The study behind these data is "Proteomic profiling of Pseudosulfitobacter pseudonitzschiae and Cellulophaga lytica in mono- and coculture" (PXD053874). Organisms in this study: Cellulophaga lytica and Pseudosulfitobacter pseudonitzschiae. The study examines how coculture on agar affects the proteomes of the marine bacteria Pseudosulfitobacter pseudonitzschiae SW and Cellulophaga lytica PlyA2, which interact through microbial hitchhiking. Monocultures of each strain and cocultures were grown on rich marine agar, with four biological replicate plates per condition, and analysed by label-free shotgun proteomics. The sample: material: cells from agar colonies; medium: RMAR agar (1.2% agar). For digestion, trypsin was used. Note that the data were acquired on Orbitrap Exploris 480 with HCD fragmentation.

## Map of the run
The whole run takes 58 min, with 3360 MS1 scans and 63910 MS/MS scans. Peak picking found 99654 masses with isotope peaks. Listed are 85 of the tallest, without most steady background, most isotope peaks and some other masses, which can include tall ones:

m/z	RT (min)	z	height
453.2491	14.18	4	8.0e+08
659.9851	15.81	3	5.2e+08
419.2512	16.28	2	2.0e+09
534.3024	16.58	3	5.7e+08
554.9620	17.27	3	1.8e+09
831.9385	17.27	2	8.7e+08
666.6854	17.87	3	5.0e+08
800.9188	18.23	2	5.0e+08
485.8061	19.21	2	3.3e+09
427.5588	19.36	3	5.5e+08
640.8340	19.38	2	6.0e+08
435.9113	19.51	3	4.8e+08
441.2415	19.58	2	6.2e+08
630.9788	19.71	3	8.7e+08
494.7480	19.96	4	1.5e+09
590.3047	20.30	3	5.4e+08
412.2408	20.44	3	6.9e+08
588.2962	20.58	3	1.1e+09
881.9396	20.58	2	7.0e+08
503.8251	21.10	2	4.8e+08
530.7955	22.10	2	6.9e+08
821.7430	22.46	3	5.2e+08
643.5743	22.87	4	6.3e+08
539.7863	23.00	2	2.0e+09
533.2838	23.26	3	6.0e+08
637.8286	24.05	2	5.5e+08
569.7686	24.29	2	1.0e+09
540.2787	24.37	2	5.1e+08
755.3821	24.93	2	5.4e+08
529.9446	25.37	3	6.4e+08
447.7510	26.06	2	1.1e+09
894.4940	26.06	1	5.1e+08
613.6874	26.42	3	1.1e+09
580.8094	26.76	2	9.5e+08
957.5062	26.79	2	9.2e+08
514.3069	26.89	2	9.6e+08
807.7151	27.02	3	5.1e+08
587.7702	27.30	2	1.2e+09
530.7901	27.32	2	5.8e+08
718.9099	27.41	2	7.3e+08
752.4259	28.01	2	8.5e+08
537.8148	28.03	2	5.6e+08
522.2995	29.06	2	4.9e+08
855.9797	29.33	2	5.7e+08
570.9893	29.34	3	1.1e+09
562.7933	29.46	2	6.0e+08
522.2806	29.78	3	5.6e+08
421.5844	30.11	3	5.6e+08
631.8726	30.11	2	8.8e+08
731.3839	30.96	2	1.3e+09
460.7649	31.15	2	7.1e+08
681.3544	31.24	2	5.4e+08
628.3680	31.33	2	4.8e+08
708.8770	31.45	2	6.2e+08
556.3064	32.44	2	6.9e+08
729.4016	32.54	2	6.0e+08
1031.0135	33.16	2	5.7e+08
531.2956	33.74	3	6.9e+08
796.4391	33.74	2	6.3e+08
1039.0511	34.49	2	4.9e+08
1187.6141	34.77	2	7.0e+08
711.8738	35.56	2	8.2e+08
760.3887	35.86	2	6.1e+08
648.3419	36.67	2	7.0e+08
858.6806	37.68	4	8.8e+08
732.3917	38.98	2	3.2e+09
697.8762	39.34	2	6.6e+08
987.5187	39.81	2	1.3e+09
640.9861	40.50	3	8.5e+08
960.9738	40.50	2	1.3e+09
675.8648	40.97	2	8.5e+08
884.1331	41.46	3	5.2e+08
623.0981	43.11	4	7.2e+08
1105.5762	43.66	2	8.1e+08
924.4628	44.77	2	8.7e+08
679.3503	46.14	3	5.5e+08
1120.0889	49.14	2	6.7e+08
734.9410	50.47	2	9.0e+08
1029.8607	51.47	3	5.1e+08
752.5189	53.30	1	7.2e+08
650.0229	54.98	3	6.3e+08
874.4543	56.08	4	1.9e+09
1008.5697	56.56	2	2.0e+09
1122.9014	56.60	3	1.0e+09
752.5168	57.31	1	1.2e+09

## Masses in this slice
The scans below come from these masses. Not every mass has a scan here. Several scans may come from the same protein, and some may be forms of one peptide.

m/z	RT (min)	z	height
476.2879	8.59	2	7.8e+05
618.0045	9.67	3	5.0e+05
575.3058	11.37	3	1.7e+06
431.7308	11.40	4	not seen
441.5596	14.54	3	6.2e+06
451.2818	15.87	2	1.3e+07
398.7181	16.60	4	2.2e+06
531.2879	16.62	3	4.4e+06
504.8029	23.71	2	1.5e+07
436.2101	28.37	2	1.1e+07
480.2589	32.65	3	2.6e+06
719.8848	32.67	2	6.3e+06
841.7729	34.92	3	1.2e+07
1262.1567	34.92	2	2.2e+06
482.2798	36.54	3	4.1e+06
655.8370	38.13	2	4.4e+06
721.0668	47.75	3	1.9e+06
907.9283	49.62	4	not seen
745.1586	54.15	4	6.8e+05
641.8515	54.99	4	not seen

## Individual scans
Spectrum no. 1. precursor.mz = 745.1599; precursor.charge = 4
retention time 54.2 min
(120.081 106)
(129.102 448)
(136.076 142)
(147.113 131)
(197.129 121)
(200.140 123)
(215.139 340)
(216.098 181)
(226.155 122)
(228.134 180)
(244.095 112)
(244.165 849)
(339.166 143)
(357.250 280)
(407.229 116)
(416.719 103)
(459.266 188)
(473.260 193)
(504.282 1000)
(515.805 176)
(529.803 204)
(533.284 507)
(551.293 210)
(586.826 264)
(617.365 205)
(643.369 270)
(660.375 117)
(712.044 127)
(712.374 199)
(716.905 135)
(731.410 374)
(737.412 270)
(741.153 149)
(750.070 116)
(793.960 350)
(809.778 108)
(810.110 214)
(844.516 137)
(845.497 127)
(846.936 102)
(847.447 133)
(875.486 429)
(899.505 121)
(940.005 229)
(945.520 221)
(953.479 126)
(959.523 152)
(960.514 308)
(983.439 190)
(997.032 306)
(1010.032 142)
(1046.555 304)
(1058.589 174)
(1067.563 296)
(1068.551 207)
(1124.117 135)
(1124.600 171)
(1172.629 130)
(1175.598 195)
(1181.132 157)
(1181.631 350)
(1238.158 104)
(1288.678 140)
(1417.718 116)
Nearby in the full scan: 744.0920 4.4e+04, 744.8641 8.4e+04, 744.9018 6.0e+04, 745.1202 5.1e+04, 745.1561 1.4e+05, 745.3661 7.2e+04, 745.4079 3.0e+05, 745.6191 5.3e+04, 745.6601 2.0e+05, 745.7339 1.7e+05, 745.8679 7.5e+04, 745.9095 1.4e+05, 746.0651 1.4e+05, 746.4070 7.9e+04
Ion assignments: 147.113 [y1] | 244.165 [y2] | 407.229 [y3] | 504.282 [y4] | 617.365 [y5] | 731.410 [y6] | 959.523 [y8] | 1046.555 [y9] | 1175.598 [y10] | 1288.678 [y11] | 1417.718 [y12] | 846.936 [y14^2] | 960.514 [y16^2] | 809.778 [y21^3] | 551.293 [b5] | 416.719 [b8^2] | 945.520 [b9] | 473.260 [b9^2] | 1058.589 [b10] | 529.803 [b10^2] | 1172.629 [b11] | 586.826 [b11^2] | 643.369 [b12^2] | 716.905 [b13^2] | 1067.563 [b19^2] | 712.044 [b19^3] | 1124.117 [b20^2] | 1181.132 [b21^2] | 129.102 [y1-H2O] | 226.155 [y2-H2O] | 533.284 [b5-H2O] | 200.140 [int IN-CO] | 228.134 [int IN] | 120.081 [Imm-F] | 136.076 [Imm-Y] | 712.374 [b19^3 iso1] | 810.110 [y21^3 iso1] | 1181.631 [b21^2 iso1]
Rank 1: DGIKHPPSLINIFKELESDLNIPYPK, 99%
From: Uracil-DNA glycosylase (ung, F0RC81)

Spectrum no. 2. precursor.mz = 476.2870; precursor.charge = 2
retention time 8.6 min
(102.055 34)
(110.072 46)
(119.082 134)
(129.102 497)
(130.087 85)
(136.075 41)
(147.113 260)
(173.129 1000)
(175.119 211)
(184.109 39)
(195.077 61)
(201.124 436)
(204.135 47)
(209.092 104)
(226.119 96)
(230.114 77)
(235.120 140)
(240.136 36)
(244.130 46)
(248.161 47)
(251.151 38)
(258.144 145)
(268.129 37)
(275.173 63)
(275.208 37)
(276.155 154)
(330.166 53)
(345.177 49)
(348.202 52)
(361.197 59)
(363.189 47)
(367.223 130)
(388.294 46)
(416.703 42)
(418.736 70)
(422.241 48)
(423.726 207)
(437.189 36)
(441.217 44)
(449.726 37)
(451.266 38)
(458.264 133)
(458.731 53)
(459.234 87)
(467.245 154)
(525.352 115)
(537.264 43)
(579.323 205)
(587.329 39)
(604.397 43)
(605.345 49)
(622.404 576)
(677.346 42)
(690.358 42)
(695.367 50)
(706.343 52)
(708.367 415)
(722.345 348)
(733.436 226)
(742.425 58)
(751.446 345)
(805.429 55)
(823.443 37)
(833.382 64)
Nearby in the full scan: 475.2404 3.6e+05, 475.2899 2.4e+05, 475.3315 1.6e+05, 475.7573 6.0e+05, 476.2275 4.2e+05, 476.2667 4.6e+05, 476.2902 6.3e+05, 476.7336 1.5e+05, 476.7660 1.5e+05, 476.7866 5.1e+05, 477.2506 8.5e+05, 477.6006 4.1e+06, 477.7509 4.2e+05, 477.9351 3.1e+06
Ion assignments: 147.113 [y1] | 275.208 [y2] | 388.294 [y3] | 525.352 [y4] | 622.404 [y5] | 751.446 [y6] | 201.124 [b2] | 330.166 [b3] | 129.102 [y1-H2O] | 130.087 [y1-NH3] | 733.436 [y6-H2O] | 367.223 [y6-H2O^2] | 173.129 [a2] | 235.120 [int PH] | 251.151 [int HL] | 348.202 [int PHL] | 102.055 [Imm-E] | 110.072 [Imm-H]
Rank 1: SIEPHLKK, 99%
From: Shikimate dehydrogenase substrate binding domain protein (Celly_0285, F0RH82)
Apparently also in the isolation window: TQGQDFAGK, 2+, precursor 476.23. Ions: 204.135 [y2] | 230.114 [b2] | 275.173 [y3] | 422.241 [y4] | 537.264 [y5] | 722.345 [y7]

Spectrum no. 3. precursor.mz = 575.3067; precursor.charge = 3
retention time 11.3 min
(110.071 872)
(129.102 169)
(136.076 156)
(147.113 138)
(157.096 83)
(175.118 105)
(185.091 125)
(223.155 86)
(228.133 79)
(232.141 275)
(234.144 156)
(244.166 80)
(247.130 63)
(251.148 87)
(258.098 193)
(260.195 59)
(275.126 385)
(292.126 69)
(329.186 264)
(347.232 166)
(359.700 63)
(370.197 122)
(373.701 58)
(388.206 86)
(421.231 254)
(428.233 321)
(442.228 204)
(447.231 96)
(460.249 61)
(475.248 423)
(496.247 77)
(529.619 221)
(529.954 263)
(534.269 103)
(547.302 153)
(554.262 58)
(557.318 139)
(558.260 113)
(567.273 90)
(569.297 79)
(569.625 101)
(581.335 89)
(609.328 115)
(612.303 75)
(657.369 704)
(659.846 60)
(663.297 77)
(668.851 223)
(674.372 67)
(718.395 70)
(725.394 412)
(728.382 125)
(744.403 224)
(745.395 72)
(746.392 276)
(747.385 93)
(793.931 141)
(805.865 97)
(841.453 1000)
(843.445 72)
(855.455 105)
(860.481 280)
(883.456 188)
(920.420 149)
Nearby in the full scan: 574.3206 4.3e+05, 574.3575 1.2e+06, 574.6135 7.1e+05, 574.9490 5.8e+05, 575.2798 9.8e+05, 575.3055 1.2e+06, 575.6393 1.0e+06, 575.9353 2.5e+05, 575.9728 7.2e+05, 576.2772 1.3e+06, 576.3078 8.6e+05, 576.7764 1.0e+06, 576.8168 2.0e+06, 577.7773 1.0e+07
Ion assignments: 175.118 [y1] | 447.231 [y4] | 657.369 [y6] | 329.186 [y6^2] | 744.403 [y7] | 841.453 [y8] | 421.231 [y8^2] | 612.303 [y12^2] | 668.851 [y13^2] | 725.394 [y14^2] | 793.931 [y15^2] | 529.619 [y15^3] | 275.126 [b2] | 388.206 [b3] | 251.148 [b4^2] | 746.392 [b7] | 373.701 [b7^2] | 883.456 [b8] | 442.228 [b8^2] | 534.269 [b10^2] | 659.846 [y13-H2O^2] | 370.197 [b3-H2O] | 728.382 [b7-H2O] | 247.130 [a2] | 718.395 [a7] | 855.455 [a8] | 569.297 [prec-H2O^3] | 569.625 [prec-NH3^3] | 157.096 [int PS-CO] | 185.091 [int PS] | 110.071 [Imm-H] | 529.954 [y15^3 iso1]
Rank 1: HHILTSGHPSPLSANR, 99%
From: Uracil-DNA glycosylase (ung, F0RC81)

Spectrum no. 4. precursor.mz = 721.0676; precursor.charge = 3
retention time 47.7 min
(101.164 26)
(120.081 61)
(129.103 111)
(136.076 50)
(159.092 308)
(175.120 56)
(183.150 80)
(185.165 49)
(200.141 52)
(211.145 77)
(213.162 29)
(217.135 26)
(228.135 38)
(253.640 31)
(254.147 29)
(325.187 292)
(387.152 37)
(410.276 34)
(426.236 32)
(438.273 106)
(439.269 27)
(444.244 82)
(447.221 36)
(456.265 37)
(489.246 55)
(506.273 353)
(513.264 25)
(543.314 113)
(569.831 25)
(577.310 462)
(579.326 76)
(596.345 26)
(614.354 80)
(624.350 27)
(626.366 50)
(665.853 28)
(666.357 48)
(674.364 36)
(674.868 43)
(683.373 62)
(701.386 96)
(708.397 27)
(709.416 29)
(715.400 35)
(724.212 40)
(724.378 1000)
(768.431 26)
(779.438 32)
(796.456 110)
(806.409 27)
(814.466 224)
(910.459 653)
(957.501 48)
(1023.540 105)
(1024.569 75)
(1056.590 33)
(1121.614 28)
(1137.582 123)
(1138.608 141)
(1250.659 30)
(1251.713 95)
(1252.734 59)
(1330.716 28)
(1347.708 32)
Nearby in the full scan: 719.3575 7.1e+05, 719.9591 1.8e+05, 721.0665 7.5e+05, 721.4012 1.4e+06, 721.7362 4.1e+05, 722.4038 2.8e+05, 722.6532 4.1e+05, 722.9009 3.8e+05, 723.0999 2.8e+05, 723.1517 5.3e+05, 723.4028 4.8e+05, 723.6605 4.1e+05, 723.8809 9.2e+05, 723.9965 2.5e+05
Ion assignments: 175.120 [y1] | 506.273 [y4] | 253.640 [y4^2] | 577.310 [y5] | 724.378 [y6] | 910.459 [y7] | 1023.540 [y8] | 1137.582 [y9] | 1250.659 [y10] | 1347.708 [y11] | 674.364 [y11^2] | 444.244 [b4] | 543.314 [b5] | 614.354 [b6] | 701.386 [b7] | 814.466 [b8] | 456.265 [b9^2] | 569.831 [b11^2] | 1251.713 [b12] | 626.366 [b12^2] | 489.246 [y4-NH3] | 447.221 [y7-NH3^2] | 1330.716 [y11-NH3] | 665.853 [y11-NH3^2] | 426.236 [b4-H2O] | 596.345 [b6-H2O] | 683.373 [b7-H2O] | 796.456 [b8-H2O] | 1121.614 [b11-NH3] | 715.400 [prec-NH3^3] | 183.150 [int IP-CO] | 185.165 [int LV-CO] | 200.141 [int LN-CO] | 211.145 [int IP] | 213.162 [int LV] | 228.135 [int LN] | 325.187 [int PLN] | 438.273 [int IPLN] | 624.350 [int PLNLW] | 120.081 [Imm-F] | 136.076 [Imm-Y] | 159.092 [Imm-W] | 674.868 [y11^2 iso1]
Rank 1: SDKLVASIPLNLWFAPAYR, 99%
From: Methyltransferase (Celly_2082, F0REC8)

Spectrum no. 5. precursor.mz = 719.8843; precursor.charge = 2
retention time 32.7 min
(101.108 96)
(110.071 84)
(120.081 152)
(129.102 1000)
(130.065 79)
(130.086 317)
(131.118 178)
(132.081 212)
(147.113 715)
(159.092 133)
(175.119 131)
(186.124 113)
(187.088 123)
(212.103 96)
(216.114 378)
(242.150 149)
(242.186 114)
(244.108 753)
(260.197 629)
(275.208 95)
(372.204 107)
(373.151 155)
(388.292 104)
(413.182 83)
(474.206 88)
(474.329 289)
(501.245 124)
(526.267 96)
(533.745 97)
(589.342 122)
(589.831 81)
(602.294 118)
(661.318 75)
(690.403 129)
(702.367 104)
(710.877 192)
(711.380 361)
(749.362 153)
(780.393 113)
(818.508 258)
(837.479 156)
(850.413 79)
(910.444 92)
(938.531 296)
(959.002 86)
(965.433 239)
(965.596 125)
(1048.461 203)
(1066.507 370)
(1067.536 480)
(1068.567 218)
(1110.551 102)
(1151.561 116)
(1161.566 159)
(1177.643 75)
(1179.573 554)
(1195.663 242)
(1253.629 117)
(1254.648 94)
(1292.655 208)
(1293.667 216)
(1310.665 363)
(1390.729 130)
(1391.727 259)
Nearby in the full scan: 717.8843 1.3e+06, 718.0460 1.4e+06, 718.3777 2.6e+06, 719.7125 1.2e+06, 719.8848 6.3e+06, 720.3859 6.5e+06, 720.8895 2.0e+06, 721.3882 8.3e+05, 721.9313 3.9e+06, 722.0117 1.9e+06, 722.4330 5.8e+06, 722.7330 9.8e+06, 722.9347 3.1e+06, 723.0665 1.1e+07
Ion assignments: 147.113 [y1] | 260.197 [y2] | 474.329 [y4] | 690.403 [y6] | 837.479 [y7] | 1253.629 [y10] | 1310.665 [y11] | 186.124 [b2] | 372.204 [b3] | 501.245 [b4] | 602.294 [b5] | 749.362 [b6] | 850.413 [b7] | 965.433 [b8] | 533.745 [b9^2] | 1179.573 [b10] | 1292.655 [b11] | 129.102 [y1-H2O] | 130.086 [y1-NH3] | 242.186 [y2-H2O] | 1161.566 [b10-H2O] | 101.108 [a1] | 710.877 [prec-H2O^2] | 216.114 [int GW-CO] | 244.108 [int GW] | 373.151 [int GWE] | 120.081 [Imm-F] | 159.092 [Imm-W] | 1293.667 [b11 iso1]
Rank 1: KGWETFTDTIIK, 99%
From: Uracil-DNA glycosylase (ung, F0RC81)

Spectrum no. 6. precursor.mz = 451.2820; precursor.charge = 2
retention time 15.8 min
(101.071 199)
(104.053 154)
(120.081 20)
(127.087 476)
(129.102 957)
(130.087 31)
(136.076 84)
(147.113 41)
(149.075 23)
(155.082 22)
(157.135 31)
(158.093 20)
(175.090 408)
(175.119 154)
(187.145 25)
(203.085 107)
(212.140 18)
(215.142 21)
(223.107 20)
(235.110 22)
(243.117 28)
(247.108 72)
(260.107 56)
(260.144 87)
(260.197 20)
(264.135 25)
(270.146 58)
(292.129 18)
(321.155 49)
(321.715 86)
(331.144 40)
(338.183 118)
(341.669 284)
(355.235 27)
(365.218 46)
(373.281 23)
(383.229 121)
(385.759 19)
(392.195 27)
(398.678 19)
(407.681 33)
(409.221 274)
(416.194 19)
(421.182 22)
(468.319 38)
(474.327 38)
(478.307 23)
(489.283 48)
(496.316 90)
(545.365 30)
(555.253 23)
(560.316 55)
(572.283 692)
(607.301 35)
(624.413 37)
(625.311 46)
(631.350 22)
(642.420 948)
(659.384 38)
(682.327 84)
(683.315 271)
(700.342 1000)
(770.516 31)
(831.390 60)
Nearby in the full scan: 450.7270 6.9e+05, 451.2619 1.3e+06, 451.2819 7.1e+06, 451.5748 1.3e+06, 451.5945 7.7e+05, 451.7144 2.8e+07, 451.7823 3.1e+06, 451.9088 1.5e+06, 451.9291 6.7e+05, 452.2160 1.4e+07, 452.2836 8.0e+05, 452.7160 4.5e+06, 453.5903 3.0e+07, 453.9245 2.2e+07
Ion assignments: 147.113 [y1] | 260.197 [y2] | 373.281 [y3] | 474.327 [y4] | 545.365 [y5] | 642.420 [y6] | 321.715 [y6^2] | 770.516 [y7] | 385.759 [y7^2] | 260.144 [b2] | 129.102 [y1-H2O] | 130.087 [y1-NH3] | 624.413 [y6-H2O] | 243.117 [b2-NH3] | 104.053 [Imm-M]
Rank 1: MKPATLLK, 99%
From: Putative membrane protein (Celly_2435, F0RHI6)
Apparently also in the isolation window: AMQYAYR, 2+, precursor 451.71. Ions: 175.119 [y1] | 203.085 [b2] | 331.144 [b3] | 338.183 [y2] | 409.221 [y3] | 572.283 [y4] | 700.342 [y5]

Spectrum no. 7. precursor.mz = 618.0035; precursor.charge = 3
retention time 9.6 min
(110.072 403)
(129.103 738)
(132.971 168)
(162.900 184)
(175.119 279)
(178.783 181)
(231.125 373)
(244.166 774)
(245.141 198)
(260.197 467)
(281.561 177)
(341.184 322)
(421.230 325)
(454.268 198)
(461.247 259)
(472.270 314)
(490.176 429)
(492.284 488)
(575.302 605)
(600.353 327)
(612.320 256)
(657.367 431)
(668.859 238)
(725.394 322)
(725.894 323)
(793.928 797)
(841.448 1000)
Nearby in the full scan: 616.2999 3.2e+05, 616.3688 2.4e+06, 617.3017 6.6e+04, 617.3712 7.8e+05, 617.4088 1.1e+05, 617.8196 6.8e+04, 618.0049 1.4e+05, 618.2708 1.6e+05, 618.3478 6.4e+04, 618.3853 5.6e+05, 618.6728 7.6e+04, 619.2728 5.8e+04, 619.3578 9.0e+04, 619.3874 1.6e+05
Against scan 3, this peptide measures about 128.09 Da heavier. Shared peaks include that scan's y1, y6, y8, y8^2, y13^2, y14^2 and y15^2.
Ion assignments: 175.119 [y1] | 657.367 [y6] | 841.448 [y8] | 421.230 [y8^2] | 612.320 [y12^2] | 668.859 [y13^2] | 725.394 [y14^2] | 793.928 [y15^2] | 575.302 [y16^3] | 110.072 [Imm-H] | 725.894 [y14^2 iso1]
Rank 1: KHHILTSGHPSPLSANR, 90%
From: Uracil-DNA glycosylase (ung, F0RC81)

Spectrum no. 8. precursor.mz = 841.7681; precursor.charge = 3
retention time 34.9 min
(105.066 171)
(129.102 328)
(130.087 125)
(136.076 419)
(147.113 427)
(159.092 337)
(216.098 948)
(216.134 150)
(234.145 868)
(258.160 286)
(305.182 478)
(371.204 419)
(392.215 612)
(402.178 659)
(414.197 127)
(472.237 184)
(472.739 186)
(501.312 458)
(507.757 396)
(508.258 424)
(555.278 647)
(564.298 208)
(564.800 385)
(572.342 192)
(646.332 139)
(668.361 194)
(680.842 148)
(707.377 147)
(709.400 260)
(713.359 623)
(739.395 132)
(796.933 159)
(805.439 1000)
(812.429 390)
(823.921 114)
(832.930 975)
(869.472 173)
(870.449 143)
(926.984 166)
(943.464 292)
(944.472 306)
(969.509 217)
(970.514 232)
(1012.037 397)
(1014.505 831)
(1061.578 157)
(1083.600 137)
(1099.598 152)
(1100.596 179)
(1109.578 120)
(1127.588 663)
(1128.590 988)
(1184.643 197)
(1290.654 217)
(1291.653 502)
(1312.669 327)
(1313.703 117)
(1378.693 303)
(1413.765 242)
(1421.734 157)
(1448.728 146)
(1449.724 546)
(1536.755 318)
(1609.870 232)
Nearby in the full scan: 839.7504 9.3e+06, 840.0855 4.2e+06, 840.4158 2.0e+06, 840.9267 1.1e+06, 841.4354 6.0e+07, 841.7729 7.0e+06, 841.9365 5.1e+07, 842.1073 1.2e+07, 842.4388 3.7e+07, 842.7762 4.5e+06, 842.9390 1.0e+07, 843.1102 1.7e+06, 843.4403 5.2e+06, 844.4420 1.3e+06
Ion assignments: 147.113 [y1] | 305.182 [y3] | 572.342 [y6] | 709.400 [y7] | 1083.600 [y10] | 1184.643 [y11] | 1413.765 [y13] | 707.377 [y13^2] | 1609.870 [y15] | 805.439 [y15^2] | 869.472 [y17^2] | 926.984 [y18^2] | 1012.037 [y20^2] | 1061.578 [y21^2] | 216.098 [b2] | 402.178 [b3] | 129.102 [y1-H2O] | 130.087 [y1-NH3] | 796.933 [y15-NH3^2] | 159.092 [Imm-W]
Rank 1: SQWVGLDGAPVTQTFNIHAPVSAK, 90%
From: Putative membrane protein (Celly_2435, F0RHI6)
Apparently also in the isolation window: RVDLNDVMAIYSASK, 2+, precursor 841.44. Ions: 234.145 [y2] | 371.204 [b3] | 392.215 [y4] | 555.278 [y5] | 668.361 [y6] | 713.359 [b6] | 739.395 [y7] | 812.429 [b7] | 943.464 [b8] | 969.509 [y9] | 1014.505 [b9] | 1127.588 [b10] | 1290.654 [b11] | 1448.728 [b13]

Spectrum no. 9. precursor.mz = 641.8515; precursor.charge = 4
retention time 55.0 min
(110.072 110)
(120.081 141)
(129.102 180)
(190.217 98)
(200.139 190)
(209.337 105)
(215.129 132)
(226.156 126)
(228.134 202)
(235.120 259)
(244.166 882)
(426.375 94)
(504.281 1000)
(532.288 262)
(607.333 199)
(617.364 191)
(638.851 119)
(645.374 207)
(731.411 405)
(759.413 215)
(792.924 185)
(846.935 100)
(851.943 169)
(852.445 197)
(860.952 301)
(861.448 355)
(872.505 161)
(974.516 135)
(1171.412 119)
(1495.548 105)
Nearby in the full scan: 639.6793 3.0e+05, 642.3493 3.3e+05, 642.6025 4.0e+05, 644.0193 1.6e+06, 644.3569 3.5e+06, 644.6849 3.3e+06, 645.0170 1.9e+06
Compared with scan 1, this peptide measures about 413.23 Da lighter. Shared peaks include that scan's y2, y4, y5, y6 and y14^2. Moved by the same mass, divided by the ion's charge: scan 1's b9 to 532.288 (b5 here), b11 to 759.413 (b7 here), b19^2 to 860.952 (b15^2 here), b21^2 to 974.516 (b17^2 here).
Ion assignments: 244.166 [y2] | 504.281 [y4] | 617.364 [y5] | 731.411 [y6] | 846.935 [y14^2] | 235.120 [b2] | 532.288 [b5] | 645.374 [b6] | 759.413 [b7] | 872.505 [b8] | 638.851 [b11^2] | 860.952 [b15^2] | 974.516 [b17^2] | 129.102 [y1-H2O] | 226.156 [y2-H2O] | 851.943 [b15-H2O^2] | 852.445 [b15-NH3^2] | 200.139 [int IN-CO] | 228.134 [int IN] | 110.072 [Imm-H] | 120.081 [Imm-F] | 861.448 [b15^2 iso1]
Rank 1: HPPSLINIFKELESDLNIPYPK, 99%
From: Uracil-DNA glycosylase (ung, F0RC81)

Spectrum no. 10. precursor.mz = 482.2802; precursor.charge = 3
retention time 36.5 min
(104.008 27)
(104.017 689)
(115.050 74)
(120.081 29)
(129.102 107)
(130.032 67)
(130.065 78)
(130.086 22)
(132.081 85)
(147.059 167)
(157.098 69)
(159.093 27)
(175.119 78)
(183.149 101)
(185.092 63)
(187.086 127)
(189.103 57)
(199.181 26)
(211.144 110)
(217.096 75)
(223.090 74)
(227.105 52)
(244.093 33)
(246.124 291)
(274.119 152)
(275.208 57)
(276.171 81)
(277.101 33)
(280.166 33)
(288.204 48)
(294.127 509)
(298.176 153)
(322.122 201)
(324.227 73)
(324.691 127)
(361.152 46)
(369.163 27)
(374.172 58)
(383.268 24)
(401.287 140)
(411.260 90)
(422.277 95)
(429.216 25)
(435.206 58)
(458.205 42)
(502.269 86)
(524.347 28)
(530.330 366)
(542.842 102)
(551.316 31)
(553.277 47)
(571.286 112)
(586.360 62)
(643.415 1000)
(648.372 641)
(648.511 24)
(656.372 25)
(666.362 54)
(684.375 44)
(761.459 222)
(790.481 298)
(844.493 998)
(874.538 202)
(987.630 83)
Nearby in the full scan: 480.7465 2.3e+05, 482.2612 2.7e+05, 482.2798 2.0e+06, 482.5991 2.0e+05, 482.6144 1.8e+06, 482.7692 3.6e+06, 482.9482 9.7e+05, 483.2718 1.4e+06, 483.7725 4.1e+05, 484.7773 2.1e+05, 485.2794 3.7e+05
Ion assignments: 275.208 [y2] | 422.277 [y3] | 551.316 [y4] | 648.372 [y5] | 324.691 [y5^2] | 761.459 [y6] | 874.538 [y7] | 987.630 [y8] | 542.842 [y9^2] | 586.360 [y10^2] | 274.119 [b2] | 361.152 [b3] | 458.205 [b4] | 571.286 [b5] | 684.375 [b6] | 129.102 [y1-H2O] | 130.086 [y1-NH3] | 553.277 [b5-H2O] | 666.362 [b6-H2O] | 246.124 [a2] | 280.166 [int SPI-H2O] | 298.176 [int SPI] | 324.227 [int PII] | 374.172 [int PEF] | 411.260 [int SPII] | 502.269 [int PEFK] | 120.081 [Imm-F] | 159.093 [Imm-W]
Rank 1: SWSPIILPEFKK, 99%
From: Uracil-DNA glycosylase (ung, F0RC81)

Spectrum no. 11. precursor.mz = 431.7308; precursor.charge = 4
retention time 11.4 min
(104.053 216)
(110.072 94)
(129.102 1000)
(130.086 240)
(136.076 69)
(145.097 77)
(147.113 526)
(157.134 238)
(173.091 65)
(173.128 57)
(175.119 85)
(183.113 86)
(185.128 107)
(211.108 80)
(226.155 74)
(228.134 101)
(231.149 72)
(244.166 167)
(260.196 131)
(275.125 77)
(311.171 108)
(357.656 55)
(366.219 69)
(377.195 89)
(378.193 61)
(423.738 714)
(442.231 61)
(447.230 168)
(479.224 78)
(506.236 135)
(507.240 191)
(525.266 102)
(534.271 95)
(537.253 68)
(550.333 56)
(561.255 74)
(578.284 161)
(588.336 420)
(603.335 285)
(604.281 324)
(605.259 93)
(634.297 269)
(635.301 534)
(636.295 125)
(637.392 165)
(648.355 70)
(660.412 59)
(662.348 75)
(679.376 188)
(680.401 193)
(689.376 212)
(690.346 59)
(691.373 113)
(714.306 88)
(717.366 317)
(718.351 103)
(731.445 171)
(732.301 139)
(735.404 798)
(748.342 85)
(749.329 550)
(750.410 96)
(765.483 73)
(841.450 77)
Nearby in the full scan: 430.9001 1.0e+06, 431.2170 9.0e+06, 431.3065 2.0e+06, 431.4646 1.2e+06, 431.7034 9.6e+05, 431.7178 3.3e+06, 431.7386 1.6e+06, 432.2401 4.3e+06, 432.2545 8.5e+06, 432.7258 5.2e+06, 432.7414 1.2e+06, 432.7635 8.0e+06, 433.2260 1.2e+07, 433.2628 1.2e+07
Same neutral mass as scan 3, at another charge and at about the same time. The peaks in common include scan 3's b2, b8^2, b10^2, y1, y4 and y8.
Ion assignments: 175.119 [y1] | 447.230 [y4] | 841.450 [y8] | 275.125 [b2] | 689.376 [b6] | 442.231 [b8^2] | 534.271 [b10^2] | 525.266 [b10-H2O^2] | 110.072 [Imm-H]
Rank 1: HHILTSGHPSPLSANR, 90%
From: Uracil-DNA glycosylase (ung, F0RC81)
Apparently also in the isolation window: LNGAEMAR, 2+, precursor 431.22. Ions: 228.134 [b2] | 377.195 [y3] | 506.236 [y4] | 634.297 [y6] | 748.342 [y7]

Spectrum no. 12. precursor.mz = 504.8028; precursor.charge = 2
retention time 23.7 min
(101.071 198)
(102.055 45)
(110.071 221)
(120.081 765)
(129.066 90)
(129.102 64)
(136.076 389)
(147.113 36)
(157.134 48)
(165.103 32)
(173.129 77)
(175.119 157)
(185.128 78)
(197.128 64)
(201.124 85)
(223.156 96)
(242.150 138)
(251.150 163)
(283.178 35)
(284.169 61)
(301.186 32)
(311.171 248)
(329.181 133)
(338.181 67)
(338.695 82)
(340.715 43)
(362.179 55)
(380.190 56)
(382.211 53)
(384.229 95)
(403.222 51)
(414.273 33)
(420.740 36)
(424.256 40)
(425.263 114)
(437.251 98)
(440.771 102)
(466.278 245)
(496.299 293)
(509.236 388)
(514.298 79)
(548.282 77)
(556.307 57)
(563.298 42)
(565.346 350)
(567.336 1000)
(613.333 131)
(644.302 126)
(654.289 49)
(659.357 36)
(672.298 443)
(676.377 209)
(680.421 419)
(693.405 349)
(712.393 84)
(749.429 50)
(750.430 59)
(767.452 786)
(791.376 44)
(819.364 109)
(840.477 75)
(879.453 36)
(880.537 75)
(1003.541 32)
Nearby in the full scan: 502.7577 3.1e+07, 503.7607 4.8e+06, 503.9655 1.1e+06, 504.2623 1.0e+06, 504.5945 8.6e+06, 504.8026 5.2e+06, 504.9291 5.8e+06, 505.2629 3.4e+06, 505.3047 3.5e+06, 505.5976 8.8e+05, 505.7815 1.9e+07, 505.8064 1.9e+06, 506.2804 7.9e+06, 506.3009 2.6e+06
Ion assignments: 175.119 [y1] | 425.263 [y3] | 496.299 [y4] | 567.336 [y5] | 284.169 [y5^2] | 680.421 [y6] | 340.715 [y6^2] | 767.452 [y7] | 384.229 [y7^2] | 880.537 [y8] | 440.771 [y8^2] | 129.066 [b2] | 242.150 [b3] | 329.181 [b4] | 750.430 [y7-NH3] | 311.171 [b4-H2O] | 424.256 [b5-H2O] | 101.071 [a2] | 301.186 [a4] | 157.134 [int AL-CO] | 173.129 [int LS-CO] | 185.128 [int AL] | 201.124 [int LS] | 223.156 [int LH-CO] | 251.150 [int LH] | 110.071 [Imm-H]
Rank 1: GALSIAALHR, 99%
From: Putative membrane protein (Celly_2435, F0RHI6)

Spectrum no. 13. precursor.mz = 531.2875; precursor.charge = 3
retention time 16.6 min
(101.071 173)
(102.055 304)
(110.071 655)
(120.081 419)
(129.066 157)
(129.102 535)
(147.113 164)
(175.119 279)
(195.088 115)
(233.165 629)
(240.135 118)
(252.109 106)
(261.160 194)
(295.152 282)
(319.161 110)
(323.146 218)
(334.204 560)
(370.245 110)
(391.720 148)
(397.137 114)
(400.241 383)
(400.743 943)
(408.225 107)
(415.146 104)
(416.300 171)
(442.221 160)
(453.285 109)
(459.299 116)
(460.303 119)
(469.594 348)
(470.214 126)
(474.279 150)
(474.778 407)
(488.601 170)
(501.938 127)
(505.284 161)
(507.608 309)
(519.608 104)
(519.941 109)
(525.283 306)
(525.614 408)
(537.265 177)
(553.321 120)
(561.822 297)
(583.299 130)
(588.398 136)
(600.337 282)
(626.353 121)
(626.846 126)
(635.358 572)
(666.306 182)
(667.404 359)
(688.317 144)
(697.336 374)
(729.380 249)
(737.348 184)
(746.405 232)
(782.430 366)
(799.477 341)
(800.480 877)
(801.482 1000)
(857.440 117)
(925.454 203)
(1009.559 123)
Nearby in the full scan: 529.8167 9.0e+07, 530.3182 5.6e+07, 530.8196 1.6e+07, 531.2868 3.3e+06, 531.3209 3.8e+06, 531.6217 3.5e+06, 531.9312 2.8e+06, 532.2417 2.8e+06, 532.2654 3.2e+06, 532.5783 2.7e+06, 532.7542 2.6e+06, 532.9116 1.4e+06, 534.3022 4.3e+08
Ion assignments: 175.119 [y1] | 416.300 [y3] | 667.404 [y5] | 334.204 [y5^2] | 782.430 [y6] | 391.720 [y6^2] | 1009.559 [y8] | 505.284 [y8^2] | 561.822 [y9^2] | 635.358 [y10^2] | 469.594 [y11^3] | 488.601 [y12^3] | 507.608 [y13^3] | 129.066 [b2] | 323.146 [b4] | 470.214 [b5] | 583.299 [b6] | 697.336 [b7] | 925.454 [b9] | 626.353 [y10-H2O^2] | 626.846 [y10-NH3^2] | 101.071 [a2] | 295.152 [a4] | 442.221 [a5] | 525.283 [prec-H2O^3] | 525.614 [prec-NH3^3] | 252.109 [int GGH] | 110.071 [Imm-H] | 120.081 [Imm-F]
Rank 1: AGGHFLNIDHNKLR, 99%
From: Putative membrane protein (Celly_2435, F0RHI6)

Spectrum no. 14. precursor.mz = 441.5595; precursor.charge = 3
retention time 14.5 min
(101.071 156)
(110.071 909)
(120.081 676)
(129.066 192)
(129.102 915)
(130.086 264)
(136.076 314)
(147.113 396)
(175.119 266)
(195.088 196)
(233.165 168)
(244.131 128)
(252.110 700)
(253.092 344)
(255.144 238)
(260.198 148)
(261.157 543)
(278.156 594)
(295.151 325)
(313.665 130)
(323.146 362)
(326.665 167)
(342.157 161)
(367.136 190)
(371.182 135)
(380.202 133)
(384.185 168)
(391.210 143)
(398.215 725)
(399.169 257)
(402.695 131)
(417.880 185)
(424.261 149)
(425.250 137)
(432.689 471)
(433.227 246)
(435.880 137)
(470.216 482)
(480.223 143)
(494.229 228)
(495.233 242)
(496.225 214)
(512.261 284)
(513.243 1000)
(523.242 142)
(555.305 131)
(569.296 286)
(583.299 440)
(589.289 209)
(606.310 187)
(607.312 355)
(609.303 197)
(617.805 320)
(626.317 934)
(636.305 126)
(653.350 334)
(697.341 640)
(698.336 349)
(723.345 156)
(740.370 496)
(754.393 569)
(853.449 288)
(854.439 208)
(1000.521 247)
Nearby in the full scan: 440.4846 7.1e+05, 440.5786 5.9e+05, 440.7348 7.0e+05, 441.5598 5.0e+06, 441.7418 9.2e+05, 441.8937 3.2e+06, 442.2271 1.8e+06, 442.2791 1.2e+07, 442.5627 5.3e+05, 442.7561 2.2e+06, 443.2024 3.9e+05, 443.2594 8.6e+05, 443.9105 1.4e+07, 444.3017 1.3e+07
Against scan 13, the neutral mass is about 269.18 Da lighter. Recurring here: scan 13's b2, b4, b5, b6 and b7. Moved by the same mass, divided by the ion's charge: that scan's y3 to 147.113 (y1 here), y5 to 398.215 (y3 here), y6 to 513.243 (y4 here), y8 to 740.370 (y6 here), y13^3 to 417.880 (y11^3 here).
Ion assignments: 147.113 [y1] | 261.157 [y2] | 398.215 [y3] | 513.243 [y4] | 313.665 [y5^2] | 740.370 [y6] | 853.449 [y7] | 1000.521 [y8] | 569.296 [y9^2] | 417.880 [y11^3] | 129.066 [b2] | 323.146 [b4] | 470.216 [b5] | 583.299 [b6] | 697.341 [b7] | 129.102 [y1-H2O] | 130.086 [y1-NH3] | 244.131 [y2-NH3] | 380.202 [y3-H2O] | 495.233 [y4-H2O] | 609.303 [y5-NH3] | 723.345 [y6-NH3] | 589.289 [y10-NH3^2] | 617.805 [y11-NH3^2] | 523.242 [b10-NH3^2] | 101.071 [a2] | 295.151 [a4] | 555.305 [a6] | 435.880 [prec-NH3^3] | 195.088 [int GH] | 252.110 [int HN] | 253.092 [int DH] | 342.157 [int GHF] | 367.136 [int DHN] | 480.223 [int NIDH] | 512.261 [int HFLN] | 110.071 [Imm-H] | 120.081 [Imm-F]
Rank 1: AGGHFLNIDHNK, 99%
From: Putative membrane protein (Celly_2435, F0RHI6)

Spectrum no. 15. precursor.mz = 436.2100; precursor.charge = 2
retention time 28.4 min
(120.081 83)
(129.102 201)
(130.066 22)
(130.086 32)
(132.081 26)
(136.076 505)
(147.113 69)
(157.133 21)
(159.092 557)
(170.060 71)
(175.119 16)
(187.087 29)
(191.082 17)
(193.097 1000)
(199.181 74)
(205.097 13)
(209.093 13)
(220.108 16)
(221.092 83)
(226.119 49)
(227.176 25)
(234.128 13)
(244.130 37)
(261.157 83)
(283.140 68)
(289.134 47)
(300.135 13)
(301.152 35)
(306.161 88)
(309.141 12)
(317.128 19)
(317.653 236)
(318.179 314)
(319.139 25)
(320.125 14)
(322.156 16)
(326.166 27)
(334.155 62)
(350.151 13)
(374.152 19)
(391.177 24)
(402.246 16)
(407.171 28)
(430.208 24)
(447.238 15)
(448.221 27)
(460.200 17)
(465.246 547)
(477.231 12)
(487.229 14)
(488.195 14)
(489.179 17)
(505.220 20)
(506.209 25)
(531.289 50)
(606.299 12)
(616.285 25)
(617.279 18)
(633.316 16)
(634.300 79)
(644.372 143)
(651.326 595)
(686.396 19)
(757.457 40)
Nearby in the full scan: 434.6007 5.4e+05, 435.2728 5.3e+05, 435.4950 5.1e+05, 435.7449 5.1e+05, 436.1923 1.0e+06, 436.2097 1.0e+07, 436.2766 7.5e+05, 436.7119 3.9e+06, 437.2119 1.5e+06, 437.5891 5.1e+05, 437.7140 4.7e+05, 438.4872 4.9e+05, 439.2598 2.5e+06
Ion assignments: 147.113 [y1] | 261.157 [y2] | 318.179 [y3] | 465.246 [y4] | 651.326 [y5] | 326.166 [y5^2] | 221.092 [b2] | 407.171 [b3] | 129.102 [y1-H2O] | 130.086 [y1-NH3] | 244.130 [y2-NH3] | 301.152 [y3-NH3] | 447.238 [y4-H2O] | 448.221 [y4-NH3] | 634.300 [y5-NH3] | 317.653 [y5-NH3^2] | 193.097 [a2] | 205.097 [int FG] | 306.161 [int WF-CO] | 319.139 [int FGN] | 322.156 [int YW-CO] | 334.155 [int WF] | 350.151 [int YW] | 391.177 [int WFG] | 505.220 [int WFGN] | 120.081 [Imm-F] | 136.076 [Imm-Y] | 159.092 [Imm-W]
Rank 1: GYWFGNK, 99%
From: Uracil-DNA glycosylase (ung, F0RC81)

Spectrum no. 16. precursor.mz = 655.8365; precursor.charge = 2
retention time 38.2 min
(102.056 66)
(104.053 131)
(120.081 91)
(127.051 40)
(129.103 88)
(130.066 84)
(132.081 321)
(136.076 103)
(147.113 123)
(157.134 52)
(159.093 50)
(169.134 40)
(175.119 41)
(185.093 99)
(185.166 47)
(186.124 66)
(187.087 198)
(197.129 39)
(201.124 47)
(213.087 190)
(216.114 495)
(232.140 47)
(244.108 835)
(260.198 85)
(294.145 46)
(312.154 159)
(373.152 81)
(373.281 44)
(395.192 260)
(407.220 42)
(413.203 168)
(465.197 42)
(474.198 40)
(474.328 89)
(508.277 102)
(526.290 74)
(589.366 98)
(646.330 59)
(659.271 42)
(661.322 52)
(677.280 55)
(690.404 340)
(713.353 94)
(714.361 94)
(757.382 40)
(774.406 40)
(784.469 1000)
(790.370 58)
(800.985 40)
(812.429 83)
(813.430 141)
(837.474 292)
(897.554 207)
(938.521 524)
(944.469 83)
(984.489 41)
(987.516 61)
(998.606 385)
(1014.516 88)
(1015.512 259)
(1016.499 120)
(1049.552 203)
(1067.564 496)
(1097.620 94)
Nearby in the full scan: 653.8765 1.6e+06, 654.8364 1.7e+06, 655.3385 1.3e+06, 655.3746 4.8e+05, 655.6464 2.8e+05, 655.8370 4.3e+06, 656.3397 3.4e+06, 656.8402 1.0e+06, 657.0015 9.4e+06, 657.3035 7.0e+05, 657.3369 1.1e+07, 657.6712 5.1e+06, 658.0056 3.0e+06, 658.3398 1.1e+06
Against scan 5, the neutral mass is about 128.10 Da lighter. Recurring here: scan 5's y1, y2, y4, y6 and y7. Moved by the same mass: that scan's b3 to 244.108 (b2 here), b4 to 373.152 (b3 here), b5 to 474.198 (b4 here).
Ion assignments: 147.113 [y1] | 260.198 [y2] | 373.281 [y3] | 474.328 [y4] | 690.404 [y6] | 837.474 [y7] | 938.521 [y8] | 1067.564 [y9] | 244.108 [b2] | 373.152 [b3] | 474.198 [b4] | 129.103 [y1-H2O] | 1049.552 [y9-H2O] | 216.114 [a2] | 465.197 [int TFTD] | 102.056 [Imm-E] | 120.081 [Imm-F] | 159.093 [Imm-W]
Rank 1: GWETFTDTIIK, 99%
From: Uracil-DNA glycosylase (ung, F0RC81)

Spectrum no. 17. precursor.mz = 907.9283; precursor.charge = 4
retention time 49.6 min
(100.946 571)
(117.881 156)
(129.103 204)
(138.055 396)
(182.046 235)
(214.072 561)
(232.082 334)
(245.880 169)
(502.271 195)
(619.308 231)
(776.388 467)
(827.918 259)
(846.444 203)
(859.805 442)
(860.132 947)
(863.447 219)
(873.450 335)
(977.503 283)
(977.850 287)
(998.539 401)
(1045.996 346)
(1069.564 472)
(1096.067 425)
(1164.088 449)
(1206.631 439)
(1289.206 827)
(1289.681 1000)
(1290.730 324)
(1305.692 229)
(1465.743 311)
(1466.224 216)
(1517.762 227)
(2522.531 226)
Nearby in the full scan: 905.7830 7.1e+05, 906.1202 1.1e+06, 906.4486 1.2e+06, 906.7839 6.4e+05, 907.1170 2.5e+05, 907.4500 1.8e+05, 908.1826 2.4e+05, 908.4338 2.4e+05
Ion assignments: none made
Rank 1: none found

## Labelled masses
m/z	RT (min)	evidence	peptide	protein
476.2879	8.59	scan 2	SIEPHLKK	Shikimate dehydrogenase substrate binding domain protein (F0RH82)
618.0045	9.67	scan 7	KHHILTSGHPSPLSANR	ung
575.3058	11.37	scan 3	HHILTSGHPSPLSANR	ung
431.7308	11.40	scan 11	HHILTSGHPSPLSANR	ung
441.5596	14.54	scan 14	AGGHFLNIDHNK	Putative membrane protein (F0RHI6)
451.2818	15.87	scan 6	MKPATLLK	Putative membrane protein (F0RHI6)
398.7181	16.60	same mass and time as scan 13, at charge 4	AGGHFLNIDHNKLR	Putative membrane protein (F0RHI6)
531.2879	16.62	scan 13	AGGHFLNIDHNKLR	Putative membrane protein (F0RHI6)
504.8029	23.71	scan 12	GALSIAALHR	Putative membrane protein (F0RHI6)
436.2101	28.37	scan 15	GYWFGNK	ung
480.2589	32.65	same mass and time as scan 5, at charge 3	KGWETFTDTIIK	ung
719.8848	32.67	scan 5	KGWETFTDTIIK	ung
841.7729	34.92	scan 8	SQWVGLDGAPVTQTFNIHAPVSAK	Putative membrane protein (F0RHI6)
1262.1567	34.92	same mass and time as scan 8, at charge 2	SQWVGLDGAPVTQTFNIHAPVSAK	Putative membrane protein (F0RHI6)
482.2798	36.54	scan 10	SWSPIILPEFKK	ung
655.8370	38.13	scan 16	GWETFTDTIIK	ung
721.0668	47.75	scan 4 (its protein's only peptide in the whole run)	SDKLVASIPLNLWFAPAYR	Methyltransferase (F0REC8) (rests on one peptide)
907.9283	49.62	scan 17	no label	-
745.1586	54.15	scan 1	DGIKHPPSLINIFKELESDLNIPYPK	ung
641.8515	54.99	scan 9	HPPSLINIFKELESDLNIPYPK	ung

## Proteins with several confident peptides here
- Scans 1, 3, 5, 7, 9, 10, 11, 15 and 16: 8 peptides of Uracil-DNA glycosylase (ung, F0RC81). These scans cover residues 8-19, 82-107, 139-150 and 179-202 of its 221 residues.
- Scans 6, 8, 12, 13 and 14: 5 peptides of Putative membrane protein (Celly_2435, F0RHI6). These scans cover residues 51-84, 128-141 and 221-228 of its 317 residues.